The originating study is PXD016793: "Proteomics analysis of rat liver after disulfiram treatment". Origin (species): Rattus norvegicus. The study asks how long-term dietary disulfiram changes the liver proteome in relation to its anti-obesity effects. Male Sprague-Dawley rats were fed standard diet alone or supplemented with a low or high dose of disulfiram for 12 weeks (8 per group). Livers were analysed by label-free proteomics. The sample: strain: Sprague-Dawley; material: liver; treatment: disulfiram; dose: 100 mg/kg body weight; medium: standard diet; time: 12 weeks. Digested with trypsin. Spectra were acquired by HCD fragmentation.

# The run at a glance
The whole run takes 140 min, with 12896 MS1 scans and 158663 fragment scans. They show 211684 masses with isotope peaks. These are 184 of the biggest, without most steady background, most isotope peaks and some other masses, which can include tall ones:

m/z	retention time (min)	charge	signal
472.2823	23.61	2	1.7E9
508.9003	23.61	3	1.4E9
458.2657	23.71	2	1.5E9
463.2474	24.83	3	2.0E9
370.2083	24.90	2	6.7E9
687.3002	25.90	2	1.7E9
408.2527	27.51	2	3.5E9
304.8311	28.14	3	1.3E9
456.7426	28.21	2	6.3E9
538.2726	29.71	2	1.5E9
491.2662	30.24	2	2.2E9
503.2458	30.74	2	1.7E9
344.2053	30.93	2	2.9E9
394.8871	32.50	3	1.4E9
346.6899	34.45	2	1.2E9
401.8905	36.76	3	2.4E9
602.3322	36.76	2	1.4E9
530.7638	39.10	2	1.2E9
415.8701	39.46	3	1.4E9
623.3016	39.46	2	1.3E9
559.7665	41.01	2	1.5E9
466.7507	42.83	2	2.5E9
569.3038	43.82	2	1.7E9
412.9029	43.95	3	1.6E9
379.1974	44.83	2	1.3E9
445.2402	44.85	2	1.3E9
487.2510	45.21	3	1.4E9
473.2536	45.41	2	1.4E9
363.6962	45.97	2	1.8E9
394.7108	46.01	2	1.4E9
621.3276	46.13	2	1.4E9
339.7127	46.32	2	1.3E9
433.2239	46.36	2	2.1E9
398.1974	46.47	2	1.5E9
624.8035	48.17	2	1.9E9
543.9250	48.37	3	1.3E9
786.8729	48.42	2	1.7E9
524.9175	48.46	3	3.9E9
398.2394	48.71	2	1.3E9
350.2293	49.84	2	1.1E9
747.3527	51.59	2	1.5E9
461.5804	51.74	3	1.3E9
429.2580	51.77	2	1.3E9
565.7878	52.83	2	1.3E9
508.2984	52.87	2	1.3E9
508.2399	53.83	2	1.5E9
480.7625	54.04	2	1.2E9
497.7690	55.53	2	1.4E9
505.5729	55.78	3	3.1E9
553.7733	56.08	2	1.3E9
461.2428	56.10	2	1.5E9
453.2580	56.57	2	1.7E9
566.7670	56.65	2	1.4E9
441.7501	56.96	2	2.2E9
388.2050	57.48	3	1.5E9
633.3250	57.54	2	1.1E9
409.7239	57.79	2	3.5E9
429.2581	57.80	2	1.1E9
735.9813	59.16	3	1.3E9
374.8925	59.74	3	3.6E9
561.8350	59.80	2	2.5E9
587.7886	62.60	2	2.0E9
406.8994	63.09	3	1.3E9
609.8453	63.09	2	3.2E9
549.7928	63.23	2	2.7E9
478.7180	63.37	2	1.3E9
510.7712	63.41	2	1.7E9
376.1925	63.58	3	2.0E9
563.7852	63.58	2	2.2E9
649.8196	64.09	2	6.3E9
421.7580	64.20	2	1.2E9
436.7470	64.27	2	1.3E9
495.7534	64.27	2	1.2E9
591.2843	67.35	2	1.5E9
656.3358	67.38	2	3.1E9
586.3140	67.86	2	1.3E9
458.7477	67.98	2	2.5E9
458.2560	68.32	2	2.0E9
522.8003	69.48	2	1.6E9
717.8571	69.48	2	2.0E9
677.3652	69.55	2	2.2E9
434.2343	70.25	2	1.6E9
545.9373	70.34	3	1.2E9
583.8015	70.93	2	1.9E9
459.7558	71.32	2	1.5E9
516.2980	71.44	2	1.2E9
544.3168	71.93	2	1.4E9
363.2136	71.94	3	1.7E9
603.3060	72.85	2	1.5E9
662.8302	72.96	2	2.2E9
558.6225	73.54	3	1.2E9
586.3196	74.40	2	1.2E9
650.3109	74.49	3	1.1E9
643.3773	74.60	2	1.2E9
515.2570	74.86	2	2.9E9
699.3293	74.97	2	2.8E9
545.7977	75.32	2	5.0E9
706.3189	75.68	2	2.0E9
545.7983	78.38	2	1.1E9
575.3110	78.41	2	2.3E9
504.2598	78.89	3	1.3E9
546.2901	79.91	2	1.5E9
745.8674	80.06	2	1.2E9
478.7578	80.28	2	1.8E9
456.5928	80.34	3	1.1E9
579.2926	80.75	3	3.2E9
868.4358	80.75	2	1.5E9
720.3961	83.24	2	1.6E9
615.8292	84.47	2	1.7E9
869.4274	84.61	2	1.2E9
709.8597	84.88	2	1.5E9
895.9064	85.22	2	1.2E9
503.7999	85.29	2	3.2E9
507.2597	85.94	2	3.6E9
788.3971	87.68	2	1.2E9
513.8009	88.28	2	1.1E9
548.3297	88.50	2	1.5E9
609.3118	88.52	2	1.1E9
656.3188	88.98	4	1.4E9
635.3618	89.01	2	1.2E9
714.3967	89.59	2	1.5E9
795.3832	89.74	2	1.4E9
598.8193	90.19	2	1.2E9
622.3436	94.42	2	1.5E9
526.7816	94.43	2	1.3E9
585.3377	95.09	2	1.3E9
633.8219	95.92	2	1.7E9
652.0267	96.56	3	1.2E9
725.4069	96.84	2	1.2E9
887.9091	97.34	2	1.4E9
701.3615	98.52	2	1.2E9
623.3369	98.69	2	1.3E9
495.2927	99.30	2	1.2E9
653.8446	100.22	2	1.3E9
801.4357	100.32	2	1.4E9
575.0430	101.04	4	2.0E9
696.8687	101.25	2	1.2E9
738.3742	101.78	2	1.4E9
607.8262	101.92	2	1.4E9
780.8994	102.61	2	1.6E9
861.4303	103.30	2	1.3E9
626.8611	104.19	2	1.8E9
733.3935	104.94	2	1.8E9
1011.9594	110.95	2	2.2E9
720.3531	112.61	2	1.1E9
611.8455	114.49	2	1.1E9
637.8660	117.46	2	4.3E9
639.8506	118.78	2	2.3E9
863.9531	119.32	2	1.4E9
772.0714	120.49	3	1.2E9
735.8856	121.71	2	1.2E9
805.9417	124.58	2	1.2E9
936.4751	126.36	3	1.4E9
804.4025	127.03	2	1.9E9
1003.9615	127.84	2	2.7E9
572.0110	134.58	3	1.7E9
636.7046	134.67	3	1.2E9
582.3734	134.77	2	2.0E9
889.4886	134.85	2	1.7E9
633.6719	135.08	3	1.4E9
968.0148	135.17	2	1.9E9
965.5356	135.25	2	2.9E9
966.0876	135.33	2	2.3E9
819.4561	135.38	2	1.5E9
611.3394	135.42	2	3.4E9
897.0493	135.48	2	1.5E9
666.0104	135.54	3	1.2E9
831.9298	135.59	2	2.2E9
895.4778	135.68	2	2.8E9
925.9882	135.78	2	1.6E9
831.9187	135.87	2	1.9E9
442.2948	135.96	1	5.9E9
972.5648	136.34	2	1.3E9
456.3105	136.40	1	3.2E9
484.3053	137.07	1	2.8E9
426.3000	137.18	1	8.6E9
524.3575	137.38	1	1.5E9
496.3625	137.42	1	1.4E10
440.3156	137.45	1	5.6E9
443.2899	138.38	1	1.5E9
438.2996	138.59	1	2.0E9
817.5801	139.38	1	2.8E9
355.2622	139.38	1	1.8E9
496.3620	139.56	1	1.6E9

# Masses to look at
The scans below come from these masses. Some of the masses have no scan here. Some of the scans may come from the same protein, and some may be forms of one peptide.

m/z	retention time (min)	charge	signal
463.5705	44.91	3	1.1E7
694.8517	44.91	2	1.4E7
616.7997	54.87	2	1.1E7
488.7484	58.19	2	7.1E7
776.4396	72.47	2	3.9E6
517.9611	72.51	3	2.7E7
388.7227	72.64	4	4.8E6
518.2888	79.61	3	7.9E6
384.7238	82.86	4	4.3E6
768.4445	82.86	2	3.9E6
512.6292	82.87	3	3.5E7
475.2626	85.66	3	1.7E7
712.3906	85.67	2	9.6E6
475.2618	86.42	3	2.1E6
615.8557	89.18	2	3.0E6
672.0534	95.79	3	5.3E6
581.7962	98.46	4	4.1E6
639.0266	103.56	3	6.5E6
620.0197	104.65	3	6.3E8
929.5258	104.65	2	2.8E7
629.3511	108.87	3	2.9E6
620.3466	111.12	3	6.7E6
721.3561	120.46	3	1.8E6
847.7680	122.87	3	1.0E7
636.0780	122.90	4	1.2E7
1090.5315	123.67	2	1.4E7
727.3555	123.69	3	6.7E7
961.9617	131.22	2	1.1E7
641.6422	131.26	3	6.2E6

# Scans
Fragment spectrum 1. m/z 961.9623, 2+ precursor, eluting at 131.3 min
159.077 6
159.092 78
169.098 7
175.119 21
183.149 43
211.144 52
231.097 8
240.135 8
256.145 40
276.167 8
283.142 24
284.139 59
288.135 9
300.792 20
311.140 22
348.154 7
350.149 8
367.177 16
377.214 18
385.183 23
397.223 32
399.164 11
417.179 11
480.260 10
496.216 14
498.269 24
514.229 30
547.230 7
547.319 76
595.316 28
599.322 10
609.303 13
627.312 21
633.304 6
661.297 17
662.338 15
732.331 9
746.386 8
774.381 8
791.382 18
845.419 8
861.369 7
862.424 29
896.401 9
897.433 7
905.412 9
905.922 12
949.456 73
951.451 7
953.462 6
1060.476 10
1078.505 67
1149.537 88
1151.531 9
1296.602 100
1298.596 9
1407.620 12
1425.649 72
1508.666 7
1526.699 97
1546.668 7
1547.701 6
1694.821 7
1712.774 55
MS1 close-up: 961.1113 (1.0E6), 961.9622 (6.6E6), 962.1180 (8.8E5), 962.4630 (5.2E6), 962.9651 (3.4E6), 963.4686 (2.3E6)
Rank 1: LPWTEFAESAEDGLTTR
ID confidence: near certain
Protein: Beta-ureidopropionase (Upb1, Q03248)
Fragment matches:
y1: 175.119
y2: 276.167
y3: 377.214
y5: 547.319
y7: 791.382
y8: 862.424
y9: 949.456
y10: 1078.505
y11: 1149.537
y12: 1296.602
y13: 1425.649
y14: 1526.699
y15: 1712.774
y16^2+: 905.412
b2: 211.144
b3: 397.223
b4: 498.269
b5: 627.312
b6: 774.381
b7: 845.419
b4-18: 480.260
b5-18: 609.303
a2: 183.149
a5: 599.322
a6: 746.386
internal-SA: 159.077
internal-TE: 231.097
internal-PW-28: 256.145
internal-PW: 284.139
internal-WT: 288.135
internal-EFA: 348.154
internal-PWT-18: 367.177
internal-PWT: 385.183
internal-WTE-18: 399.164
internal-WTE: 417.179
internal-PWTE: 514.229
internal-PWTEF: 661.297
internal-PWTEFA: 732.331
Imm-W: 159.092
y16^2+ isotope: 905.922

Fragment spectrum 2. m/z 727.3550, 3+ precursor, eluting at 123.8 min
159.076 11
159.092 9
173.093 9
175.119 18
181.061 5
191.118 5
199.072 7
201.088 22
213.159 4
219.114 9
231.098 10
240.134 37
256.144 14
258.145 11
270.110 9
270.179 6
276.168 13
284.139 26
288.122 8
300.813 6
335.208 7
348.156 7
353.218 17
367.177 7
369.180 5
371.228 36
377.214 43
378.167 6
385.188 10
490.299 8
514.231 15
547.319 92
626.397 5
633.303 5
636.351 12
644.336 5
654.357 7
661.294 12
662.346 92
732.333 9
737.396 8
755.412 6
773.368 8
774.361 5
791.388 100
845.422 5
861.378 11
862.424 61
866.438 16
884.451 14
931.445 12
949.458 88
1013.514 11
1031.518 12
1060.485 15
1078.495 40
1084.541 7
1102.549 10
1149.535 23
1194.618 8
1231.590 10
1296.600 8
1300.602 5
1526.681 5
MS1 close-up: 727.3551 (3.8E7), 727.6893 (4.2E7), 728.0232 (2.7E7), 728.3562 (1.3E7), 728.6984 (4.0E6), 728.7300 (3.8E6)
Relative to scan 1, this peptide measures about 257.13 Da heavier. Shared peaks include that scan's y5, y7, y8, y9, y10, y11, y12 and y14. Moved by the same mass: that scan's b3 to 654.357 (b5 here), b4 to 755.412 (b6 here), b5 to 884.451 (b7 here), b6 to 1031.518 (b8 here), b7 to 1102.549 (b9 here).
Rank 1: EKLPWTEFAESAEDGLTTR
ID confidence: near certain
Protein: Beta-ureidopropionase (Upb1, Q03248)
Fragment matches:
y1: 175.119
y2: 276.168
y3: 377.214
y4: 490.299
y5: 547.319
y6: 662.346
y7: 791.388
y8: 862.424
y9: 949.458
y10: 1078.495
y11: 1149.535
y12: 1296.600
y14: 1526.681
b2: 258.145
b3: 371.228
b5: 654.357
b6: 755.412
b7: 884.451
b8: 1031.518
b9: 1102.549
b10: 1231.590
y6-18: 644.336
y7-17: 774.361
y9-18: 931.445
y10-18: 1060.485
b2-18: 240.134
b3-18: 353.218
b5-18: 636.351
b6-18: 737.396
b7-18: 866.438
b8-18: 1013.514
b9-18: 1084.541
internal-SA: 159.076
internal-AE-28: 173.093
internal-FA-28: 191.118
internal-AE: 201.088
internal-FA: 219.114
internal-TE: 231.098
internal-PW-28: 256.144
internal-PW: 284.139
internal-EFA: 348.156
internal-PWT-18: 367.177
internal-TEF: 378.167
internal-PWT: 385.188
internal-PWTE: 514.231
internal-PWTEF: 661.294
internal-PWTEFA: 732.333
Imm-W: 159.092

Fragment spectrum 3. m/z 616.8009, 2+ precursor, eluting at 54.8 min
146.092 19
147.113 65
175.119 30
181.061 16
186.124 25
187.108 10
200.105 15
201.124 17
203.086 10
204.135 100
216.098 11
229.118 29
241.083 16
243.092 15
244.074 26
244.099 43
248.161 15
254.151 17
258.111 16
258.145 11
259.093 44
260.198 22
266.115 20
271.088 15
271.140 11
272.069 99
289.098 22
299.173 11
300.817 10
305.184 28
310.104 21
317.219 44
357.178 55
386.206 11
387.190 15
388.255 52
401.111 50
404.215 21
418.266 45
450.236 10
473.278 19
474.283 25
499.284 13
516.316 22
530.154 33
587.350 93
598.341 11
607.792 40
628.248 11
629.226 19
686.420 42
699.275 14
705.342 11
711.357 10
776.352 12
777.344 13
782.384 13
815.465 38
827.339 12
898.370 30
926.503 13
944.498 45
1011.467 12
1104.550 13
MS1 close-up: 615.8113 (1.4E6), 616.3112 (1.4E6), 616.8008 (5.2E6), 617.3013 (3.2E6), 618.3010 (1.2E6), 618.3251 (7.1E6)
Rank 1: QC(cam)EEVAQALGK
ID confidence: near certain
Protein: Galactokinase (Galk1, A0A8I6ARU6)
Fragment matches:
y1: 147.113
y2: 204.135
y3: 317.219
y4: 388.255
y5: 516.316
y6: 587.350
y7: 686.420
y8: 815.465
y9: 944.498
y10: 1104.550
b2: 289.098
y2-18: 186.124
y2-17: 187.108
y5-17: 499.284
y9-18: 926.503
b2-18: 271.088
b2-17: 272.069
b3-17: 401.111
b4-17: 530.154
b5-18: 628.248
b5-17: 629.226
b6-18: 699.275
b7-18: 827.339
b8-18: 898.370
b9-18: 1011.467
precursor-18^2+: 607.792
internal-AQ: 200.105
internal-EV-28: 201.124
internal-EV: 229.118
internal-EE-18: 241.083
internal-EE: 259.093
internal-AQA: 271.140
internal-VAQ: 299.173

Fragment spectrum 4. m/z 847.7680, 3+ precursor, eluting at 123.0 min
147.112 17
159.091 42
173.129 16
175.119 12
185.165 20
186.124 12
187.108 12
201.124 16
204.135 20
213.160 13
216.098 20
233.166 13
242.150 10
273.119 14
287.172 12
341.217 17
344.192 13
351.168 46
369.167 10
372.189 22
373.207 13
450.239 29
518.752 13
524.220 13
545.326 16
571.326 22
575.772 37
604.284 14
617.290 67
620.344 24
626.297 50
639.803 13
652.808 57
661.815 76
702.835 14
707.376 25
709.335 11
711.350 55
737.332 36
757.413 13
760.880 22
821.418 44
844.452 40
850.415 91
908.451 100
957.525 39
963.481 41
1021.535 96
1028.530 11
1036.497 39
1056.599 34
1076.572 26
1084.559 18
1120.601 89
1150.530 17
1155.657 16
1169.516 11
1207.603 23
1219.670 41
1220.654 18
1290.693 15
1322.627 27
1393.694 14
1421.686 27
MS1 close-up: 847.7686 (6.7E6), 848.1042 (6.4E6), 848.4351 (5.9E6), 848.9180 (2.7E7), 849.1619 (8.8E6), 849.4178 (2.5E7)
Rank 1: DRDHGGVLWNTAVVISNSGLVM(ox)GK
ID confidence: near certain
Protein: Beta-ureidopropionase (Upb1, Q03248)
Fragment matches:
y1: 147.112
y2: 204.135
y3: 351.168
y4: 450.239
y6: 620.344
y7: 707.376
y8: 821.418
y9: 908.451
y10: 1021.535
y11: 1120.601
y12: 1219.670
y13: 1290.693
b4: 524.220
b7: 737.332
b7^2+: 369.167
b8: 850.415
b9: 1036.497
b9^2+: 518.752
b10: 1150.530
b10^2+: 575.772
b11^2+: 626.297
b12: 1322.627
b12^2+: 661.815
b13: 1421.686
b13^2+: 711.350
b14^2+: 760.880
y2-18: 186.124
y2-17: 187.108
y3-64: 287.172
y9-64: 844.452
y11-64: 1056.599
b11-18^2+: 617.290
b12-18^2+: 652.808
b13-17^2+: 702.835
a7: 709.335
a13: 1393.694
internal-IS-28: 173.129
internal-VL-28: 185.165
internal-IS: 201.124
internal-VL: 213.160
internal-NT: 216.098
internal-NSGL: 372.189
Imm-W: 159.091

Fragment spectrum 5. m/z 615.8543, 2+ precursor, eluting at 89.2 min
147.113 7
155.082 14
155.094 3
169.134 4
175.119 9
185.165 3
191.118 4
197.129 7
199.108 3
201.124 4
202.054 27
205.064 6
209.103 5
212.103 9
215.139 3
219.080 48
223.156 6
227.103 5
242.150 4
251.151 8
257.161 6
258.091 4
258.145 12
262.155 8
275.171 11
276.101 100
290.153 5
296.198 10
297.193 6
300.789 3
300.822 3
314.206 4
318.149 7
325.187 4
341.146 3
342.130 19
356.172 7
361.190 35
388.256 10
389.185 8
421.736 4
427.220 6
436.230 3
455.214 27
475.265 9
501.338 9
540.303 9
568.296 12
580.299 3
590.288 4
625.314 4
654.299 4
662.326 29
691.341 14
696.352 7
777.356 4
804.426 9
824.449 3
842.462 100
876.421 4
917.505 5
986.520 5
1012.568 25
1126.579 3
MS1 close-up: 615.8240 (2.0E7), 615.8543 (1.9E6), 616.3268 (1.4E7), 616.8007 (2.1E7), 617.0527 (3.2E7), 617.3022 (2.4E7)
Rank 1: LTVLITN(deam)SNVR
ID confidence: very likely
Protein: Galactokinase (Galk1, A0A8I6ARU6)
Fragment matches:
y1: 175.119
y4: 475.265
y5: 590.288
y6: 691.341
y7: 804.426
y8: 917.505
b2: 215.139
b3: 314.206
y2-17: 257.161
b2-18: 197.129
b3-18: 296.198

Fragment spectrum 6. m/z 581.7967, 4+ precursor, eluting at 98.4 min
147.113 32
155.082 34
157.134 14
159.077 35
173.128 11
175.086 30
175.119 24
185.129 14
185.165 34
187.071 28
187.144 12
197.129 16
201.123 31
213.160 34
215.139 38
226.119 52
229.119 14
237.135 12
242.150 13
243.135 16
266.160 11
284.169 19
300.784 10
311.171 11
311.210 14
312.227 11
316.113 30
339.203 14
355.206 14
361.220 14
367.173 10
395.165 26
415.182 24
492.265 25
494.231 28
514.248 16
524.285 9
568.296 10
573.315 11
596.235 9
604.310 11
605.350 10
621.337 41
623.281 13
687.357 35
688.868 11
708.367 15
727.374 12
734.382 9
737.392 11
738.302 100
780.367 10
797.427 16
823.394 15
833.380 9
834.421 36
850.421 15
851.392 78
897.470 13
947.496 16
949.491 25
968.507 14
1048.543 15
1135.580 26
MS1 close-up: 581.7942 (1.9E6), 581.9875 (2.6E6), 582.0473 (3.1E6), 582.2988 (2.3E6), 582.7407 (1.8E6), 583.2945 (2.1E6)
Rank 1: none found

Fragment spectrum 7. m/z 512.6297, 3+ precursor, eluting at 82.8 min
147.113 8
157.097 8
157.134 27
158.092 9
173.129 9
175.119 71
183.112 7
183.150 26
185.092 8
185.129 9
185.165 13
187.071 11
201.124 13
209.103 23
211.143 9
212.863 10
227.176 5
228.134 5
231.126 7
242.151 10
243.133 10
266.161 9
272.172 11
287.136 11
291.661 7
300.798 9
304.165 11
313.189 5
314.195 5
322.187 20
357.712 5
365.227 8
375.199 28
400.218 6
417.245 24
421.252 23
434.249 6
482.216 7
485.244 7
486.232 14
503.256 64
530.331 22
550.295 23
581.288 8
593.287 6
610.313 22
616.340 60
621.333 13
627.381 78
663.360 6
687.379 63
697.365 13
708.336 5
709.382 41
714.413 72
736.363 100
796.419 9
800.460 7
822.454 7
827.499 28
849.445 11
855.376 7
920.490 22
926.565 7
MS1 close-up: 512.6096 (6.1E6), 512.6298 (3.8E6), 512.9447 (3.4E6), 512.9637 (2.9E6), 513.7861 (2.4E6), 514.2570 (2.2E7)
Rank 1: KHNMVVISPILER
ID confidence: near certain
Protein: Beta-ureidopropionase (Upb1, Q03248)
Fragment matches:
y1: 175.119
y2: 304.165
y3: 417.245
y4: 530.331
y5: 627.381
y5^2+: 314.195
y6: 714.413
y6^2+: 357.712
y7: 827.499
y8: 926.565
b2: 266.161
b5: 610.313
b6: 709.382
y1-17: 158.092
y2-17: 287.136
y3-17: 400.218
b5-17: 593.287
internal-HNMV: 482.216
Another precursor seems to contribute: HALVEADIAIQAER/3 at m/z 512.61, with b2 209.103, b3 322.187, y3 375.199, y4 503.256, b5 550.295, y5 616.340, b6 621.333, y6 687.379, b7 736.363, y7 800.460, b8 849.445, b9 920.490

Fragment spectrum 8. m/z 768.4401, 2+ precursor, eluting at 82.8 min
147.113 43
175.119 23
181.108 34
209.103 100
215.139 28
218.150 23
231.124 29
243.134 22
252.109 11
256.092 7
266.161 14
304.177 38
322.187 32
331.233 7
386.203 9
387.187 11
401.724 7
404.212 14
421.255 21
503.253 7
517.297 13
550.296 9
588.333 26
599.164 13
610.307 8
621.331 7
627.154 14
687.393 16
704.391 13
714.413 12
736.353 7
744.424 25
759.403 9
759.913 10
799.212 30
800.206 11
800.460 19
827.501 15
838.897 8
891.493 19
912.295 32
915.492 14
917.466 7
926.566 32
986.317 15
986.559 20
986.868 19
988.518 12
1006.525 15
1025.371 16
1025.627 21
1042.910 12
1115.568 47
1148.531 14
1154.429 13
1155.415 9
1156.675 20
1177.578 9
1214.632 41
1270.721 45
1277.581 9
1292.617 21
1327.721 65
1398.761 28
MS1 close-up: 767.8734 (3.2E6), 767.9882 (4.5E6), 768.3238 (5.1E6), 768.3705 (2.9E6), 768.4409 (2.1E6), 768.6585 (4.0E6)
Same neutral mass as scan 7, in a different charge state and at about the same time. The peaks in common include that scan's b2, b5, y1, y6, y7 and y8.
Rank 1: KHNMVVISPILER
ID confidence: near certain
Protein: Beta-ureidopropionase (Upb1, Q03248)
Fragment matches:
y1: 175.119
y6: 714.413
y7: 827.501
y8: 926.566
y9: 1025.627
y10: 1156.675
y11: 1270.721
y12^2+: 704.391
b2: 266.161
b5: 610.307
b8-18: 891.493
Another precursor seems to contribute: IEDGNDFGVAIQEK/2 at m/z 767.87, with y1 147.113, b2 243.134, y3 404.212, y4 517.297, y5 588.333, y7 744.424, y9 1006.525, y11 1177.578, y12 1292.617

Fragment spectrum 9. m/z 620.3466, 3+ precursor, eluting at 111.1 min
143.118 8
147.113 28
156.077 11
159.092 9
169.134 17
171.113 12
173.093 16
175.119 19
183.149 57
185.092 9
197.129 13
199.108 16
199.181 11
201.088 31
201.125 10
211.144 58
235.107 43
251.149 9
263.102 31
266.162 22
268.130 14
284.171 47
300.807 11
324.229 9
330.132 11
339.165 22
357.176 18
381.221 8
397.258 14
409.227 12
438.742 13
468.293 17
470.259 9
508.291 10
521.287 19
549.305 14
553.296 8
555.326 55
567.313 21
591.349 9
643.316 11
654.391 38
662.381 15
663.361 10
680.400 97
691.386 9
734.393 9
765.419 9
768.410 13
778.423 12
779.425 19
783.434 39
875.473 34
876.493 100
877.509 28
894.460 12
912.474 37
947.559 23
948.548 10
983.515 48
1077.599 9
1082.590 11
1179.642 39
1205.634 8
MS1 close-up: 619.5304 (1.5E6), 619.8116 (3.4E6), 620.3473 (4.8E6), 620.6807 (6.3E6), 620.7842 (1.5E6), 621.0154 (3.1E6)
Rank 1: IPLPTSAPVAEQ(deam)VSALHK
ID confidence: near certain
Protein: Beta-ureidopropionase (Upb1, Q03248)
Fragment matches:
y1: 147.113
y2: 284.171
y3: 397.258
y4: 468.293
y5: 555.326
y6: 654.391
y7: 783.434
y8: 912.474
y9: 983.515
y10: 1082.590
y11: 1179.642
y15^2+: 768.410
b2: 211.144
b3: 324.229
b7: 680.400
b10: 947.559
b12: 1205.634
y2-18: 266.162
y7-18: 765.419
y8-18: 894.460
b6-18: 591.349
b7-18: 662.381
a2: 183.149
internal-VA-28: 143.118
internal-PV-28: 169.134
internal-VA: 171.113
internal-AE-28: 173.093
internal-PV: 197.129
internal-PT: 199.108
internal-AE: 201.088
internal-LH: 251.149
internal-AEQ(deam): 330.132
internal-PTSA: 357.176
internal-PTSAPV: 553.296
internal-PLPTSA: 567.313

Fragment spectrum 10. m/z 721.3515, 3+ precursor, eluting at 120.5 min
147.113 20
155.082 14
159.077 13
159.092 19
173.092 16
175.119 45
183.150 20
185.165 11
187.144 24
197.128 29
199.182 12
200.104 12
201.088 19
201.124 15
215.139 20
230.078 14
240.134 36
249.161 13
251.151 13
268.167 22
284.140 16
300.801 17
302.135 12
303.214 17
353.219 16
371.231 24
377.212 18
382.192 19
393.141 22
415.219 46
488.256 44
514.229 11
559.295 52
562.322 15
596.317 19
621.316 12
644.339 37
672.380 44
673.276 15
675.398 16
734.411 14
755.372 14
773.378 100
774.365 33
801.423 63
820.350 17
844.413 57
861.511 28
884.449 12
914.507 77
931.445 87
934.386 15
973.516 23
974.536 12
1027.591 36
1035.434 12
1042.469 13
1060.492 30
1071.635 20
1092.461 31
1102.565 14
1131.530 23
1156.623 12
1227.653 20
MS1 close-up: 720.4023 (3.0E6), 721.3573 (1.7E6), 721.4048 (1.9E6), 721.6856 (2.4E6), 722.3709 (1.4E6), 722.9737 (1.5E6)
Relative to scan 2, the neutral mass is about 18.01 Da lighter. Recurring here: scan 2's b3, b7, b9, y1 and y3. Moved by the same mass: that scan's y6 to 644.339, y7 to 773.378, y8 to 844.413, y9 to 931.445, y10 to 1060.492.
Rank 1: EKLPWTEFAESAED(-h2o)GLTTR
ID confidence: likely
Protein: Beta-ureidopropionase (Upb1, Q03248), if the peptide is right
Fragment matches:
y1: 175.119
y3: 377.212
y6: 644.339
y7: 773.378
y8: 844.413
y9: 931.445
y10: 1060.492
y11: 1131.530
b3: 371.231
b7: 884.449
b9: 1102.565
y7-18: 755.372
y10-18: 1042.469
b2-18: 240.134
b3-18: 353.219
internal-PWTE: 514.229
Imm-W: 159.092

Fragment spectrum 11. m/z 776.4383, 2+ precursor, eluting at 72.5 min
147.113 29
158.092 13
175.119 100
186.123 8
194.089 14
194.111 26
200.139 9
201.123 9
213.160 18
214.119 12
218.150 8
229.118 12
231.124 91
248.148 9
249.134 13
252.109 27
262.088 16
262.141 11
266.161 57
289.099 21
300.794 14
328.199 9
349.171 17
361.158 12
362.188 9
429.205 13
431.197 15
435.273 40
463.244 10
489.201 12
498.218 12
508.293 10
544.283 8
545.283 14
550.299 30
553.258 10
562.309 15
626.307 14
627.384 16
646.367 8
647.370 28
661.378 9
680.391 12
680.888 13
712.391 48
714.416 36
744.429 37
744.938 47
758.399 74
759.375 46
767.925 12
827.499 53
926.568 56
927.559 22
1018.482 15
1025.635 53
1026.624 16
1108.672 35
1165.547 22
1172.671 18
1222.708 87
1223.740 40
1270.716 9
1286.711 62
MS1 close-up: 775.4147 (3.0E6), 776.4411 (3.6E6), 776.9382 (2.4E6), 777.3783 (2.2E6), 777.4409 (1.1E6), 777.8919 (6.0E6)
Relative to scan 7, the neutral mass is about 15.99 Da heavier. Shared peaks include scan 7's b2, y1, y5, y6, y7 and y8. Moved by the same mass: scan 7's b5 to 626.307.
Rank 1: KHNM(ox)VVISPILER
ID confidence: near certain
Protein: Beta-ureidopropionase (Upb1, Q03248)
Fragment matches:
y1: 175.119
y5: 627.384
y6: 714.416
y7: 827.499
y8: 926.568
y9: 1025.635
y10: 1172.671
y11: 1286.711
y12^2+: 712.391
b2: 266.161
b5: 626.307
y1-17: 158.092
y10-64: 1108.672
y11-64: 1222.708
y12-64^2+: 680.391
b2-18: 248.148
b2-17: 249.134
b4-64: 463.244
b5-64: 562.309
b6-64: 661.378
precursor-17^2+: 767.925
y12-64^2+ isotope: 680.888

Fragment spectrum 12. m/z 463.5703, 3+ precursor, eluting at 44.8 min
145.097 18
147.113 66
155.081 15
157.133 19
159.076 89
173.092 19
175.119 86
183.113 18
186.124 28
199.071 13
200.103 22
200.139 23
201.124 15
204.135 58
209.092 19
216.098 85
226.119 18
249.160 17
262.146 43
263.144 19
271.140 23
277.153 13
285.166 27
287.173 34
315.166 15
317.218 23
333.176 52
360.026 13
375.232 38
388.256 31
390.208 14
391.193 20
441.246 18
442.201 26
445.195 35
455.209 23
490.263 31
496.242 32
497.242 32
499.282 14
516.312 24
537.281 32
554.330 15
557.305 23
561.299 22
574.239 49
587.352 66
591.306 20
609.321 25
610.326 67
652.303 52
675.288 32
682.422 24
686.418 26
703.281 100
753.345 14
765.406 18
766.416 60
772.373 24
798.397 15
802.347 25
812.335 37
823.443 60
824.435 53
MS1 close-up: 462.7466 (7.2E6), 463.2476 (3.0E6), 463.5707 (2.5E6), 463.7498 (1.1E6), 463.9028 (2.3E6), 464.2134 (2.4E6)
Against scan 3, this peptide measures about 156.10 Da heavier. Recurring here: that scan's y1, y2, y3, y4, y5, y6 and y7. Moved by the same mass: that scan's b2 to 445.195 (b3 here).
Rank 1: RQC(cam)EEVAQALGK
ID confidence: near certain
Protein: Galactokinase (Galk1, A0A8I6ARU6)
Fragment matches:
y1: 147.113
y2: 204.135
y3: 317.218
y4: 388.256
y5: 516.312
y6: 587.352
y7: 686.418
b2: 285.166
b3: 445.195
b4: 574.239
b5: 703.281
b6: 802.347
y2-18: 186.124
y5-17: 499.282
a5: 675.288
internal-AQA: 271.140
Another precursor seems to contribute: TGGVLYADK/2 at m/z 462.25, with b2 159.076, b3 216.098, b4 315.166, y3 333.176, y4 496.242, y5 609.321

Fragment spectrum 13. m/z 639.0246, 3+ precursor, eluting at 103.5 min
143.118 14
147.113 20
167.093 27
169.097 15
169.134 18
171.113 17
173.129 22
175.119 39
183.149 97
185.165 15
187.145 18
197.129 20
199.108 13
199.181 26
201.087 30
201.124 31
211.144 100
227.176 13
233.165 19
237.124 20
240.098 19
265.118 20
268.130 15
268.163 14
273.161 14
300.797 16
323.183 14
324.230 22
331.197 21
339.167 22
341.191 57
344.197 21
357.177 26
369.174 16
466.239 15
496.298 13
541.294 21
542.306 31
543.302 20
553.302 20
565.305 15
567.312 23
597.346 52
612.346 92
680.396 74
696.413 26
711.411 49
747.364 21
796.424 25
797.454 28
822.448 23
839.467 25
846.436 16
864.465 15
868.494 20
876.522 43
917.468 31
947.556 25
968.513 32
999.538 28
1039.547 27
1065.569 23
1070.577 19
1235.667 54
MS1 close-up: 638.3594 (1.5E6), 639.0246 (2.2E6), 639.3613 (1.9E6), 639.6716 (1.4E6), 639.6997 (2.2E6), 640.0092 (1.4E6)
Against scan 9, the neutral mass is about 56.03 Da heavier. The peaks in common include that scan's b2, b3, b7, b10 and y1. Shifted by that mass, divided by the ion's charge: scan 9's y7 to 839.467, y8 to 968.513, y9 to 1039.547, y11 to 1235.667, y15^2+ to 796.424.
Rank 1: IPLPTSAPVAEQVSALH(cam)K
ID confidence: very likely
Protein: Beta-ureidopropionase (Upb1, Q03248)
Fragment matches:
y1: 147.113
y2: 341.191
y5: 612.346
y6: 711.411
y7: 839.467
y8: 968.513
y9: 1039.547
y11: 1235.667
y15^2+: 796.424
b2: 211.144
b3: 324.230
b7: 680.396
b9: 876.522
b10: 947.556
y2-18: 323.183
y7-17: 822.448
a2: 183.149
internal-VA-28: 143.118
internal-AP: 169.097
internal-PV-28: 169.134
internal-VA: 171.113
internal-PV: 197.129
internal-PT: 199.108
internal-AE: 201.087
internal-APV: 268.163
internal-EQV-18: 339.167
internal-EQV: 357.177
internal-SALH(cam): 466.239
internal-PLPTSA: 567.312

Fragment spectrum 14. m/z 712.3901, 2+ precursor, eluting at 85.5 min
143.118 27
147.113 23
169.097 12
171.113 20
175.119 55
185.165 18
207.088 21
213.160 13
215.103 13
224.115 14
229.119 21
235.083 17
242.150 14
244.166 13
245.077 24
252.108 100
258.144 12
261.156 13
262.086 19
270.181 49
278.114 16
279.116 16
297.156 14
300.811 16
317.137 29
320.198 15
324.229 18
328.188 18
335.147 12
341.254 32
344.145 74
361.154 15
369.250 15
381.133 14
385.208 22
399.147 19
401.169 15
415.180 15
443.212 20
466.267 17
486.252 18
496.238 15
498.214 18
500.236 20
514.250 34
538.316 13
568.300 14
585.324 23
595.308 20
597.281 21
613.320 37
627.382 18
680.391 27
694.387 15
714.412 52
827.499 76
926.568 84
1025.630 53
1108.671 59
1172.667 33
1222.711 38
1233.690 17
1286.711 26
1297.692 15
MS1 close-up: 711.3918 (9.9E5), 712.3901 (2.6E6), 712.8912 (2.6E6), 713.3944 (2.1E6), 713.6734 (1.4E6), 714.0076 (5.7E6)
Against scan 11, the neutral mass is about 128.10 Da lighter. Recurring here: scan 11's y1, y5, y6, y7, y8, y9, y10 and y11. Moved by the same mass: that scan's b5 to 498.214 (b4 here).
Rank 1: HNM(ox)VVISPILER
ID confidence: near certain
Protein: Beta-ureidopropionase (Upb1, Q03248)
Fragment matches:
y1: 175.119
y5: 627.382
y6: 714.412
y7: 827.499
y8: 926.568
y9: 1025.630
y10: 1172.667
y11: 1286.711
b2: 252.108
b3: 399.147
b4: 498.214
b5: 597.281
y10-64: 1108.671
y11-64: 1222.711
b2-17: 235.083
b3-64: 335.147
b3-18: 381.133
a2: 224.115
precursor-64^2+: 680.391
internal-PIL: 324.229
internal-NM(ox)V: 361.154

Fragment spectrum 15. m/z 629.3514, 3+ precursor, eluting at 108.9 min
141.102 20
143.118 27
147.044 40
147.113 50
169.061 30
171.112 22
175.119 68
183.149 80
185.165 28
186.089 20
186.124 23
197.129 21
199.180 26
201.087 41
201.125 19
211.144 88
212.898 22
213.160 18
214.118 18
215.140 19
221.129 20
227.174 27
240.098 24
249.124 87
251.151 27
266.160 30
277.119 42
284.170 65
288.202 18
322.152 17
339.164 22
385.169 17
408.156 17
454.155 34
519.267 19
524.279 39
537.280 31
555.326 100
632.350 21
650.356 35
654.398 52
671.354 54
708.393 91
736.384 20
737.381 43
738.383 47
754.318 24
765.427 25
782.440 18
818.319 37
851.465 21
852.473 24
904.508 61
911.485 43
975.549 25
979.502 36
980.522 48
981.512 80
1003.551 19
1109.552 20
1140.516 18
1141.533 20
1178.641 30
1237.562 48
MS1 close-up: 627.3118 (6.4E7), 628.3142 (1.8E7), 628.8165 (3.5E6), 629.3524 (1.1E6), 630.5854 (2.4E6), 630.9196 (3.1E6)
Rank 1: IPLPTS(fo)APVAEQVSALHK
ID confidence: toss-up
Other contenders: IPLPT(fo)SAPVAEQVSALHK (long shot); (fo)-IPLPTSAPVAEQVSALHK (long shot)
Protein: Beta-ureidopropionase (Upb1, Q03248)
Fragment matches under the best match:
y1: 147.113
y2: 284.170
y5: 555.326
y6: 654.398
y7: 782.440
y8: 911.485
y11: 1178.641
b2: 211.144
b7: 708.393
b9: 904.508
b10: 975.549
y2-18: 266.160
y7-17: 765.427
a2: 183.149
internal-PTS(fo)A: 385.169

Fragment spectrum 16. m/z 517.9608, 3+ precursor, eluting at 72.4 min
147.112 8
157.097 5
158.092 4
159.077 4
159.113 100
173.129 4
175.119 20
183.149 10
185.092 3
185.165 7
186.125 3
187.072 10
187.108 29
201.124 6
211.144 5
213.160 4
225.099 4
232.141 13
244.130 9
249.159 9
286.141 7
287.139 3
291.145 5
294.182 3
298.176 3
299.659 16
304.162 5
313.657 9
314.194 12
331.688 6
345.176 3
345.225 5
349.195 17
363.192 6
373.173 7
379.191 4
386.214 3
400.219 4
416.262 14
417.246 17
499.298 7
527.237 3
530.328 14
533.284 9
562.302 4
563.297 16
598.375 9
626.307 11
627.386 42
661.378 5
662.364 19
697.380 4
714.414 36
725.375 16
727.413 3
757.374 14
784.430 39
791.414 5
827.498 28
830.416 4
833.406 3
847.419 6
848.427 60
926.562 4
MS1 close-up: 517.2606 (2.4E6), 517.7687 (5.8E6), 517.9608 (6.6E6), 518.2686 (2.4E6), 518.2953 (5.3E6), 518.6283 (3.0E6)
The same neutral mass as scan 11, at another charge and at about the same time. Shared peaks include that scan's b5, y1, y5, y6, y7 and y8.
Rank 1: KHNM(ox)VVISPILER
ID confidence: near certain
Protein: Beta-ureidopropionase (Upb1, Q03248)
Fragment matches:
y1: 175.119
y2: 304.162
y3: 417.246
y4: 530.328
y5: 627.386
y5^2+: 314.194
y6: 714.414
y7: 827.498
y8: 926.562
b4: 527.237
b5: 626.307
b5^2+: 313.657
b6: 725.375
b6^2+: 363.192
y1-17: 158.092
y3-17: 400.219
y6-17^2+: 349.195
b6-64: 661.378
a6: 697.380
internal-ISP: 298.176

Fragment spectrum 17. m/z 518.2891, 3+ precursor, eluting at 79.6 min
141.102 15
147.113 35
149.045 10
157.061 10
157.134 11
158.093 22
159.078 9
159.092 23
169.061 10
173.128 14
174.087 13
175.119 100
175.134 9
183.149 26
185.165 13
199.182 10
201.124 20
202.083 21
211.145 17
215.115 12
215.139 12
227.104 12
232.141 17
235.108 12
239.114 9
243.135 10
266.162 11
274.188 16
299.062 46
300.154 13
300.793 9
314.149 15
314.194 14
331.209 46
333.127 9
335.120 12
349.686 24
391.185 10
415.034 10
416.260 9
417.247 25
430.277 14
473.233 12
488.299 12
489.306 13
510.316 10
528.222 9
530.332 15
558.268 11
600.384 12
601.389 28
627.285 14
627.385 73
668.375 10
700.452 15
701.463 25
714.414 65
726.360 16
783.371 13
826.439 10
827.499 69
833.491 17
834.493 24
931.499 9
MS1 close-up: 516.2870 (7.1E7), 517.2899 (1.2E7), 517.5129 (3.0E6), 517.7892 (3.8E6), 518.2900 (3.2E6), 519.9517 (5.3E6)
Against scan 11, this peptide measures about 0.98 Da heavier. Recurring here: scan 11's b2, y1, y5, y6 and y7. Shifted by that mass: that scan's b5 to 627.285.
Rank 1: KHN(deam)M(ox)VVISPILER
ID confidence: near certain
Protein: Beta-ureidopropionase (Upb1, Q03248)
Fragment matches:
y1: 175.119
y3: 417.247
y4: 530.332
y5: 627.385
y5^2+: 314.194
y6: 714.414
y7: 827.499
b2: 266.162
b4: 528.222
b5: 627.285
b5^2+: 314.149
b6: 726.360
y1-17: 158.093

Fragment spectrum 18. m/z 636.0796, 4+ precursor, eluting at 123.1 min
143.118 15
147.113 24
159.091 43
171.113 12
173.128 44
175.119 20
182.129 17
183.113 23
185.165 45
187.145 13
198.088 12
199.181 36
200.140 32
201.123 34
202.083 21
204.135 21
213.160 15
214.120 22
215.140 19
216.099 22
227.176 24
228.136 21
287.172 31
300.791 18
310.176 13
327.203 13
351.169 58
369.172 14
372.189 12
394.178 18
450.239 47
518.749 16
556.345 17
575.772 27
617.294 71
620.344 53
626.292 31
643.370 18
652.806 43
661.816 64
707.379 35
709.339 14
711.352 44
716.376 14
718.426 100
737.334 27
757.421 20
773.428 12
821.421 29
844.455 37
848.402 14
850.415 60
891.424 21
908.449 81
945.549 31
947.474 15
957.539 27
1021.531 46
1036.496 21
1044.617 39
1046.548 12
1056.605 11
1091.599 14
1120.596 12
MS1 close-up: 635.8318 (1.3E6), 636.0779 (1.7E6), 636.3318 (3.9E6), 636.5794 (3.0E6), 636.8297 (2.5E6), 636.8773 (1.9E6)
The same neutral mass as scan 4, at another charge and at about the same time. Shared peaks include that scan's y3, y4, y6, y7, y8, y9, y10 and y11.
Rank 1: DRDHGGVLWNTAVVISNSGLVM(ox)GK
ID confidence: near certain
Protein: Beta-ureidopropionase (Upb1, Q03248)
Fragment matches:
y1: 147.113
y2: 204.135
y3: 351.169
y4: 450.239
y6: 620.344
y7: 707.379
y8: 821.421
y9: 908.449
y10: 1021.531
y11: 1120.596
b7: 737.334
b7^2+: 369.172
b8: 850.415
b9: 1036.496
b9^2+: 518.749
b10^2+: 575.772
b11^2+: 626.292
b12^2+: 661.816
b13^2+: 711.352
b20^2+: 1046.548
y3-64: 287.172
y6-64: 556.345
y8-64: 757.421
y9-64: 844.455
y9-17: 891.424
y10-64: 957.539
y11-64: 1056.605
b11-18^2+: 617.294
b12-18^2+: 652.806
a7: 709.339
internal-AV-28: 143.118
internal-AV: 171.113
internal-IS-28: 173.128
internal-IS-18: 183.113
internal-VL-28: 185.165
internal-NT-18: 198.088
internal-IS: 201.123
internal-SN: 202.083
internal-VL: 213.160
internal-GGV: 214.120
internal-NT: 216.099
internal-NSGL: 372.189
Imm-W: 159.091
Another precursor seems to contribute: QVVNIPSFIVR/2 at m/z 636.38, with y1 175.119, b2 228.136, b3 327.203, y6 718.426, y8 945.549, y9 1044.617

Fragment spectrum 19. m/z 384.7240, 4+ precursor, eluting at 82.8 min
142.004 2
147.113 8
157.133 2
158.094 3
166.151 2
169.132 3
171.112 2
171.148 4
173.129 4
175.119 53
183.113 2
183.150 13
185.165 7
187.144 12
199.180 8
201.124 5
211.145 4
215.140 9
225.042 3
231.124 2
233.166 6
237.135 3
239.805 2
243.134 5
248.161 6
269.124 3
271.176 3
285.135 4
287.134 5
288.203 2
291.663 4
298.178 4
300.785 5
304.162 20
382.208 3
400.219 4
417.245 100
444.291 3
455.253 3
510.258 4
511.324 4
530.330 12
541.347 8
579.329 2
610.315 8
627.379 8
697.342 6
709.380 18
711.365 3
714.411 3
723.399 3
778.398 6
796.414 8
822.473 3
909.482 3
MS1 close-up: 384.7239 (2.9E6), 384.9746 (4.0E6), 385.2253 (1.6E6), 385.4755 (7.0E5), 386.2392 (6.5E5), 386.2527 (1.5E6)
The same neutral mass as scan 7, in a different charge state and at about the same time. Recurring here: scan 7's b5, b6, y1, y2, y3, y4, y5 and y6.
Rank 1: KHNMVVISPILER
ID confidence: near certain
Protein: Beta-ureidopropionase (Upb1, Q03248)
Fragment matches:
y1: 175.119
y2: 304.162
y3: 417.245
y4: 530.330
y5: 627.379
y6: 714.411
b5: 610.315
b6: 709.380
b6^3+: 237.135
b7: 822.473
b8: 909.482
b8^2+: 455.253
y1-17: 158.094
y2-17: 287.134
y3-17: 400.219
internal-IS-28: 173.129
internal-IS-18: 183.113
internal-PI-28: 183.150
internal-IS: 201.124
internal-PI: 211.145
internal-LE-28: 215.140
internal-LE: 243.134
internal-ISP: 298.178

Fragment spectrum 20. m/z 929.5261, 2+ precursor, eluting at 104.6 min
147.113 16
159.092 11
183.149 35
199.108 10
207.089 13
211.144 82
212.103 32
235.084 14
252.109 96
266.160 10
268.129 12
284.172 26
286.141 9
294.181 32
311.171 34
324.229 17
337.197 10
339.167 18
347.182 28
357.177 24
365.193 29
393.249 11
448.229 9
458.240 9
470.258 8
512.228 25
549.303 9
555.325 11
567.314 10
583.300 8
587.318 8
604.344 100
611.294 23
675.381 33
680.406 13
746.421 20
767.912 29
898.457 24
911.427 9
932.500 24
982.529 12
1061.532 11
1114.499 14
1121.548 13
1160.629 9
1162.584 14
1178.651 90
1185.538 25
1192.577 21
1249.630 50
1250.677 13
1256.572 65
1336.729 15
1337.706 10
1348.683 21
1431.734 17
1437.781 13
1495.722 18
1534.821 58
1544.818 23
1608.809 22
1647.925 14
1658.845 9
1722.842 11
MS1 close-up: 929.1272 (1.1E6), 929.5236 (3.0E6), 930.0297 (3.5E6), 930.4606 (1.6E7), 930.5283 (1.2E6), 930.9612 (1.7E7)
Compared with scan 13, this peptide measures about 57.01 Da lighter. Shared peaks include scan 13's b2, b3, b7 and y1. Moved by the same mass, divided by the ion's charge: scan 13's y2 to 284.172, y5 to 555.325, y9 to 982.529, y11 to 1178.651, y15^2+ to 767.912.
Rank 1: IPLPTSAPVAEQVSALHK
ID confidence: near certain
Protein: Beta-ureidopropionase (Upb1, Q03248)
Fragment matches:
y1: 147.113
y2: 284.172
y5: 555.325
y9: 982.529
y11: 1178.651
y13: 1336.729
y14: 1437.781
y15: 1534.821
y15^2+: 767.912
y16: 1647.925
b2: 211.144
b3: 324.229
b7: 680.406
y2-18: 266.160
y11-18: 1160.629
a2: 183.149
internal-PTS-18: 268.129
internal-PTS: 286.141
internal-EQV-18: 339.167
internal-EQV: 357.177
internal-PLPTSA: 567.314
Another precursor seems to contribute: HNIM(ox)VSTEWAAPNVFK/2 at m/z 930.46, with b2 252.109, y2 294.181, b3 365.193, y3 393.249, b4 512.228, y5 604.344, b5 611.294, y6 675.381, y7 746.421, y8 932.500, b9 1114.499, y10 1162.584, b10 1185.538, b11 1256.572, y12 1348.683, y13 1495.722, y14 1608.809, y15 1722.842

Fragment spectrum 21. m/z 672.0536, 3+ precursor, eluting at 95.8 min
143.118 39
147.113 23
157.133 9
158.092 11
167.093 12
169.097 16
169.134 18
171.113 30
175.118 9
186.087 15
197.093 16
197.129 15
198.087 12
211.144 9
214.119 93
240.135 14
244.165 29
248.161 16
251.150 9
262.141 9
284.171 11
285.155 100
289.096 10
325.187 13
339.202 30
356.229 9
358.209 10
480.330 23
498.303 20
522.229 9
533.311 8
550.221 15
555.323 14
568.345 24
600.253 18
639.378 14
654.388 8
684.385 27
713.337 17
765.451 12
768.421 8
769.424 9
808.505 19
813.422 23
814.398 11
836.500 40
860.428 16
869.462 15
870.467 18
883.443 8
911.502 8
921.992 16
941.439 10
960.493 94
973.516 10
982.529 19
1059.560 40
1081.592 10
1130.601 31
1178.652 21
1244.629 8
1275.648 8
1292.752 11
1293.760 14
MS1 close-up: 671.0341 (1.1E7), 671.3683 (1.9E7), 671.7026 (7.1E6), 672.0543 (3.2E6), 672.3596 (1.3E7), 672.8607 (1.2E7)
Against scan 20, this peptide measures about 156.10 Da heavier. Shared peaks include scan 20's y1, y2, y5, y9 and y11. Moved by the same mass: scan 20's b3 to 480.330 (b4 here), b7 to 836.500 (b8 here).
Rank 1: RIPLPTSAPVAEQVSALHK
ID confidence: near certain
Protein: Beta-ureidopropionase (Upb1, Q03248)
Fragment matches:
y1: 147.113
y2: 284.171
y5: 555.323
y6: 654.388
y8: 911.502
y9: 982.529
y10: 1081.592
y11: 1178.652
b4: 480.330
b7: 765.451
b8: 836.500
b3-18^2+: 175.118
a8: 808.505

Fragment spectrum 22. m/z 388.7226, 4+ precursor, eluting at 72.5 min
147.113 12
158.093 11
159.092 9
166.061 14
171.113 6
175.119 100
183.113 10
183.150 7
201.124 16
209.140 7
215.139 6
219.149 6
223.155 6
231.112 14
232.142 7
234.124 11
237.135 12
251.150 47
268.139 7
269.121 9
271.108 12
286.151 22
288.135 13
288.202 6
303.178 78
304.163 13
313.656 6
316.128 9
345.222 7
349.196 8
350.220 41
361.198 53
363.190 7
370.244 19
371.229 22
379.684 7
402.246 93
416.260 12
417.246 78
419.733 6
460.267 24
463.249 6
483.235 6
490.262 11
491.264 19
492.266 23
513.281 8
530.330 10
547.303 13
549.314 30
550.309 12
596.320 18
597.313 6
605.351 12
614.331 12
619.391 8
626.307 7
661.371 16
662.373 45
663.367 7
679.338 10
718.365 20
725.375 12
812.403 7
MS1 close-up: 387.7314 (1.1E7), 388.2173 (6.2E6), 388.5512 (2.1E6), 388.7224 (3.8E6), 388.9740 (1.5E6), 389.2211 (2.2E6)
The same neutral mass as scan 16, at another charge and at about the same time. Recurring here: scan 16's b5, b5^2+, b6, b6^2+, y1, y2, y3 and y4.
Rank 1: KHNM(ox)VVISPILER
ID confidence: near certain
Protein: Beta-ureidopropionase (Upb1, Q03248)
Fragment matches:
y1: 175.119
y2: 304.163
y3: 417.246
y4: 530.330
b5: 626.307
b5^2+: 313.656
b6: 725.375
b6^2+: 363.190
b7^2+: 419.733
b8^2+: 463.249
y1-17: 158.093
y2-18: 286.151
y6-17^2+: 349.196

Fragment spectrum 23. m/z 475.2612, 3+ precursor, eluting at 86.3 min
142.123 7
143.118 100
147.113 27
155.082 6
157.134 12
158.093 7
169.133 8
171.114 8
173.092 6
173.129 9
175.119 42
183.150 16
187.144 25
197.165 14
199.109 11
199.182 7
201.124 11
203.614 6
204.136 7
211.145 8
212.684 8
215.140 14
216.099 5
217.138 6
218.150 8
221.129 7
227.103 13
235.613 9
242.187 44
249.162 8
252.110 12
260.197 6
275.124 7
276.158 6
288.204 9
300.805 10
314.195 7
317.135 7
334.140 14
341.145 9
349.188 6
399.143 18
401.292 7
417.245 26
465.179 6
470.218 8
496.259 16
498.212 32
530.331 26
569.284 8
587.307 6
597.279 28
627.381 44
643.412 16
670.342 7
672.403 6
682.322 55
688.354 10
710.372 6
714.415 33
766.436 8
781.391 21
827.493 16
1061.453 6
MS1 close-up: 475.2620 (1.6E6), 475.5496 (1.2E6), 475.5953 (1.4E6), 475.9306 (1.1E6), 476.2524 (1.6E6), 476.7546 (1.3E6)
The same neutral mass as scan 14, at another charge. The peaks in common include scan 14's b2, b3, b4, b5, y1, y5, y6 and y7.
Rank 1: HNM(ox)VVISPILER
ID confidence: near certain
Protein: Beta-ureidopropionase (Upb1, Q03248)
Fragment matches:
y1: 175.119
y3: 417.245
y4: 530.331
y5: 627.381
y5^2+: 314.195
y6: 714.415
y7: 827.493
b2: 252.110
b3: 399.143
b4: 498.212
b5: 597.279
b6: 710.372
y1-17: 158.093
a4: 470.218
a5: 569.284

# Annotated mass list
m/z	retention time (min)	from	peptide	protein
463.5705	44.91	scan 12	RQC(cam)EEVAQALGK	Galk1
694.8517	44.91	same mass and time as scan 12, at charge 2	RQC(cam)EEVAQALGK	Galk1
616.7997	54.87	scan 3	QC(cam)EEVAQALGK	Galk1
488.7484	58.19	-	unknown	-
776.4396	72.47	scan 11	KHNM(ox)VVISPILER	Upb1
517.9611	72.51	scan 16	KHNM(ox)VVISPILER	Upb1
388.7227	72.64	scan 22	KHNM(ox)VVISPILER	Upb1
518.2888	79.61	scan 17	KHN(deam)M(ox)VVISPILER	Upb1
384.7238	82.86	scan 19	KHNMVVISPILER	Upb1
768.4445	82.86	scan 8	KHNMVVISPILER	Upb1
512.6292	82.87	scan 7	KHNMVVISPILER	Upb1
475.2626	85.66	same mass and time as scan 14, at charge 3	HNM(ox)VVISPILER	Upb1
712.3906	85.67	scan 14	HNM(ox)VVISPILER	Upb1
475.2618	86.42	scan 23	HNM(ox)VVISPILER	Upb1
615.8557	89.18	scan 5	LTVLITN(deam)SNVR	Galk1
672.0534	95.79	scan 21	RIPLPTSAPVAEQVSALHK	Upb1
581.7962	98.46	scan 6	unknown	-
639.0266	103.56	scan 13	IPLPTSAPVAEQVSALH(cam)K	Upb1
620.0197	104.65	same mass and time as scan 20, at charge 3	IPLPTSAPVAEQVSALHK	Upb1
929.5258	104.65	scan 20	IPLPTSAPVAEQVSALHK	Upb1
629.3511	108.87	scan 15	IPLPTS(fo)APVAEQVSALHK (site uncertain)	Upb1
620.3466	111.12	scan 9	IPLPTSAPVAEQ(deam)VSALHK	Upb1
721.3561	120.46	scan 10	EKLPWTEFAESAED(-h2o)GLTTR (uncertain)	Upb1, if the peptide is right
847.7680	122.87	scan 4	DRDHGGVLWNTAVVISNSGLVM(ox)GK	Upb1
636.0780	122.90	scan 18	DRDHGGVLWNTAVVISNSGLVM(ox)GK	Upb1
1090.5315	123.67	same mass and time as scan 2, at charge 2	EKLPWTEFAESAEDGLTTR	Upb1
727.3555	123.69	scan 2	EKLPWTEFAESAEDGLTTR	Upb1
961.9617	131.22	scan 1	LPWTEFAESAEDGLTTR	Upb1
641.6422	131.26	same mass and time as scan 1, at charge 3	LPWTEFAESAEDGLTTR	Upb1

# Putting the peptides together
- Scans 1, 2, 4, 7, 8, 9, 11, 13, 14, 15, 16, 17, 18, 19, 20, 21, 22 and 23: 7 peptides of Beta-ureidopropionase (Upb1, Q03248). These scans cover residues 80-98, 131-149 and 157-193 of its 393 residues. Scan 10 may belong here too.
- Scans 3, 5 and 12: 3 peptides of Galactokinase (Galk1, A0A8I6ARU6). These scans cover residues 218-228 and 241-252 of its 441 residues.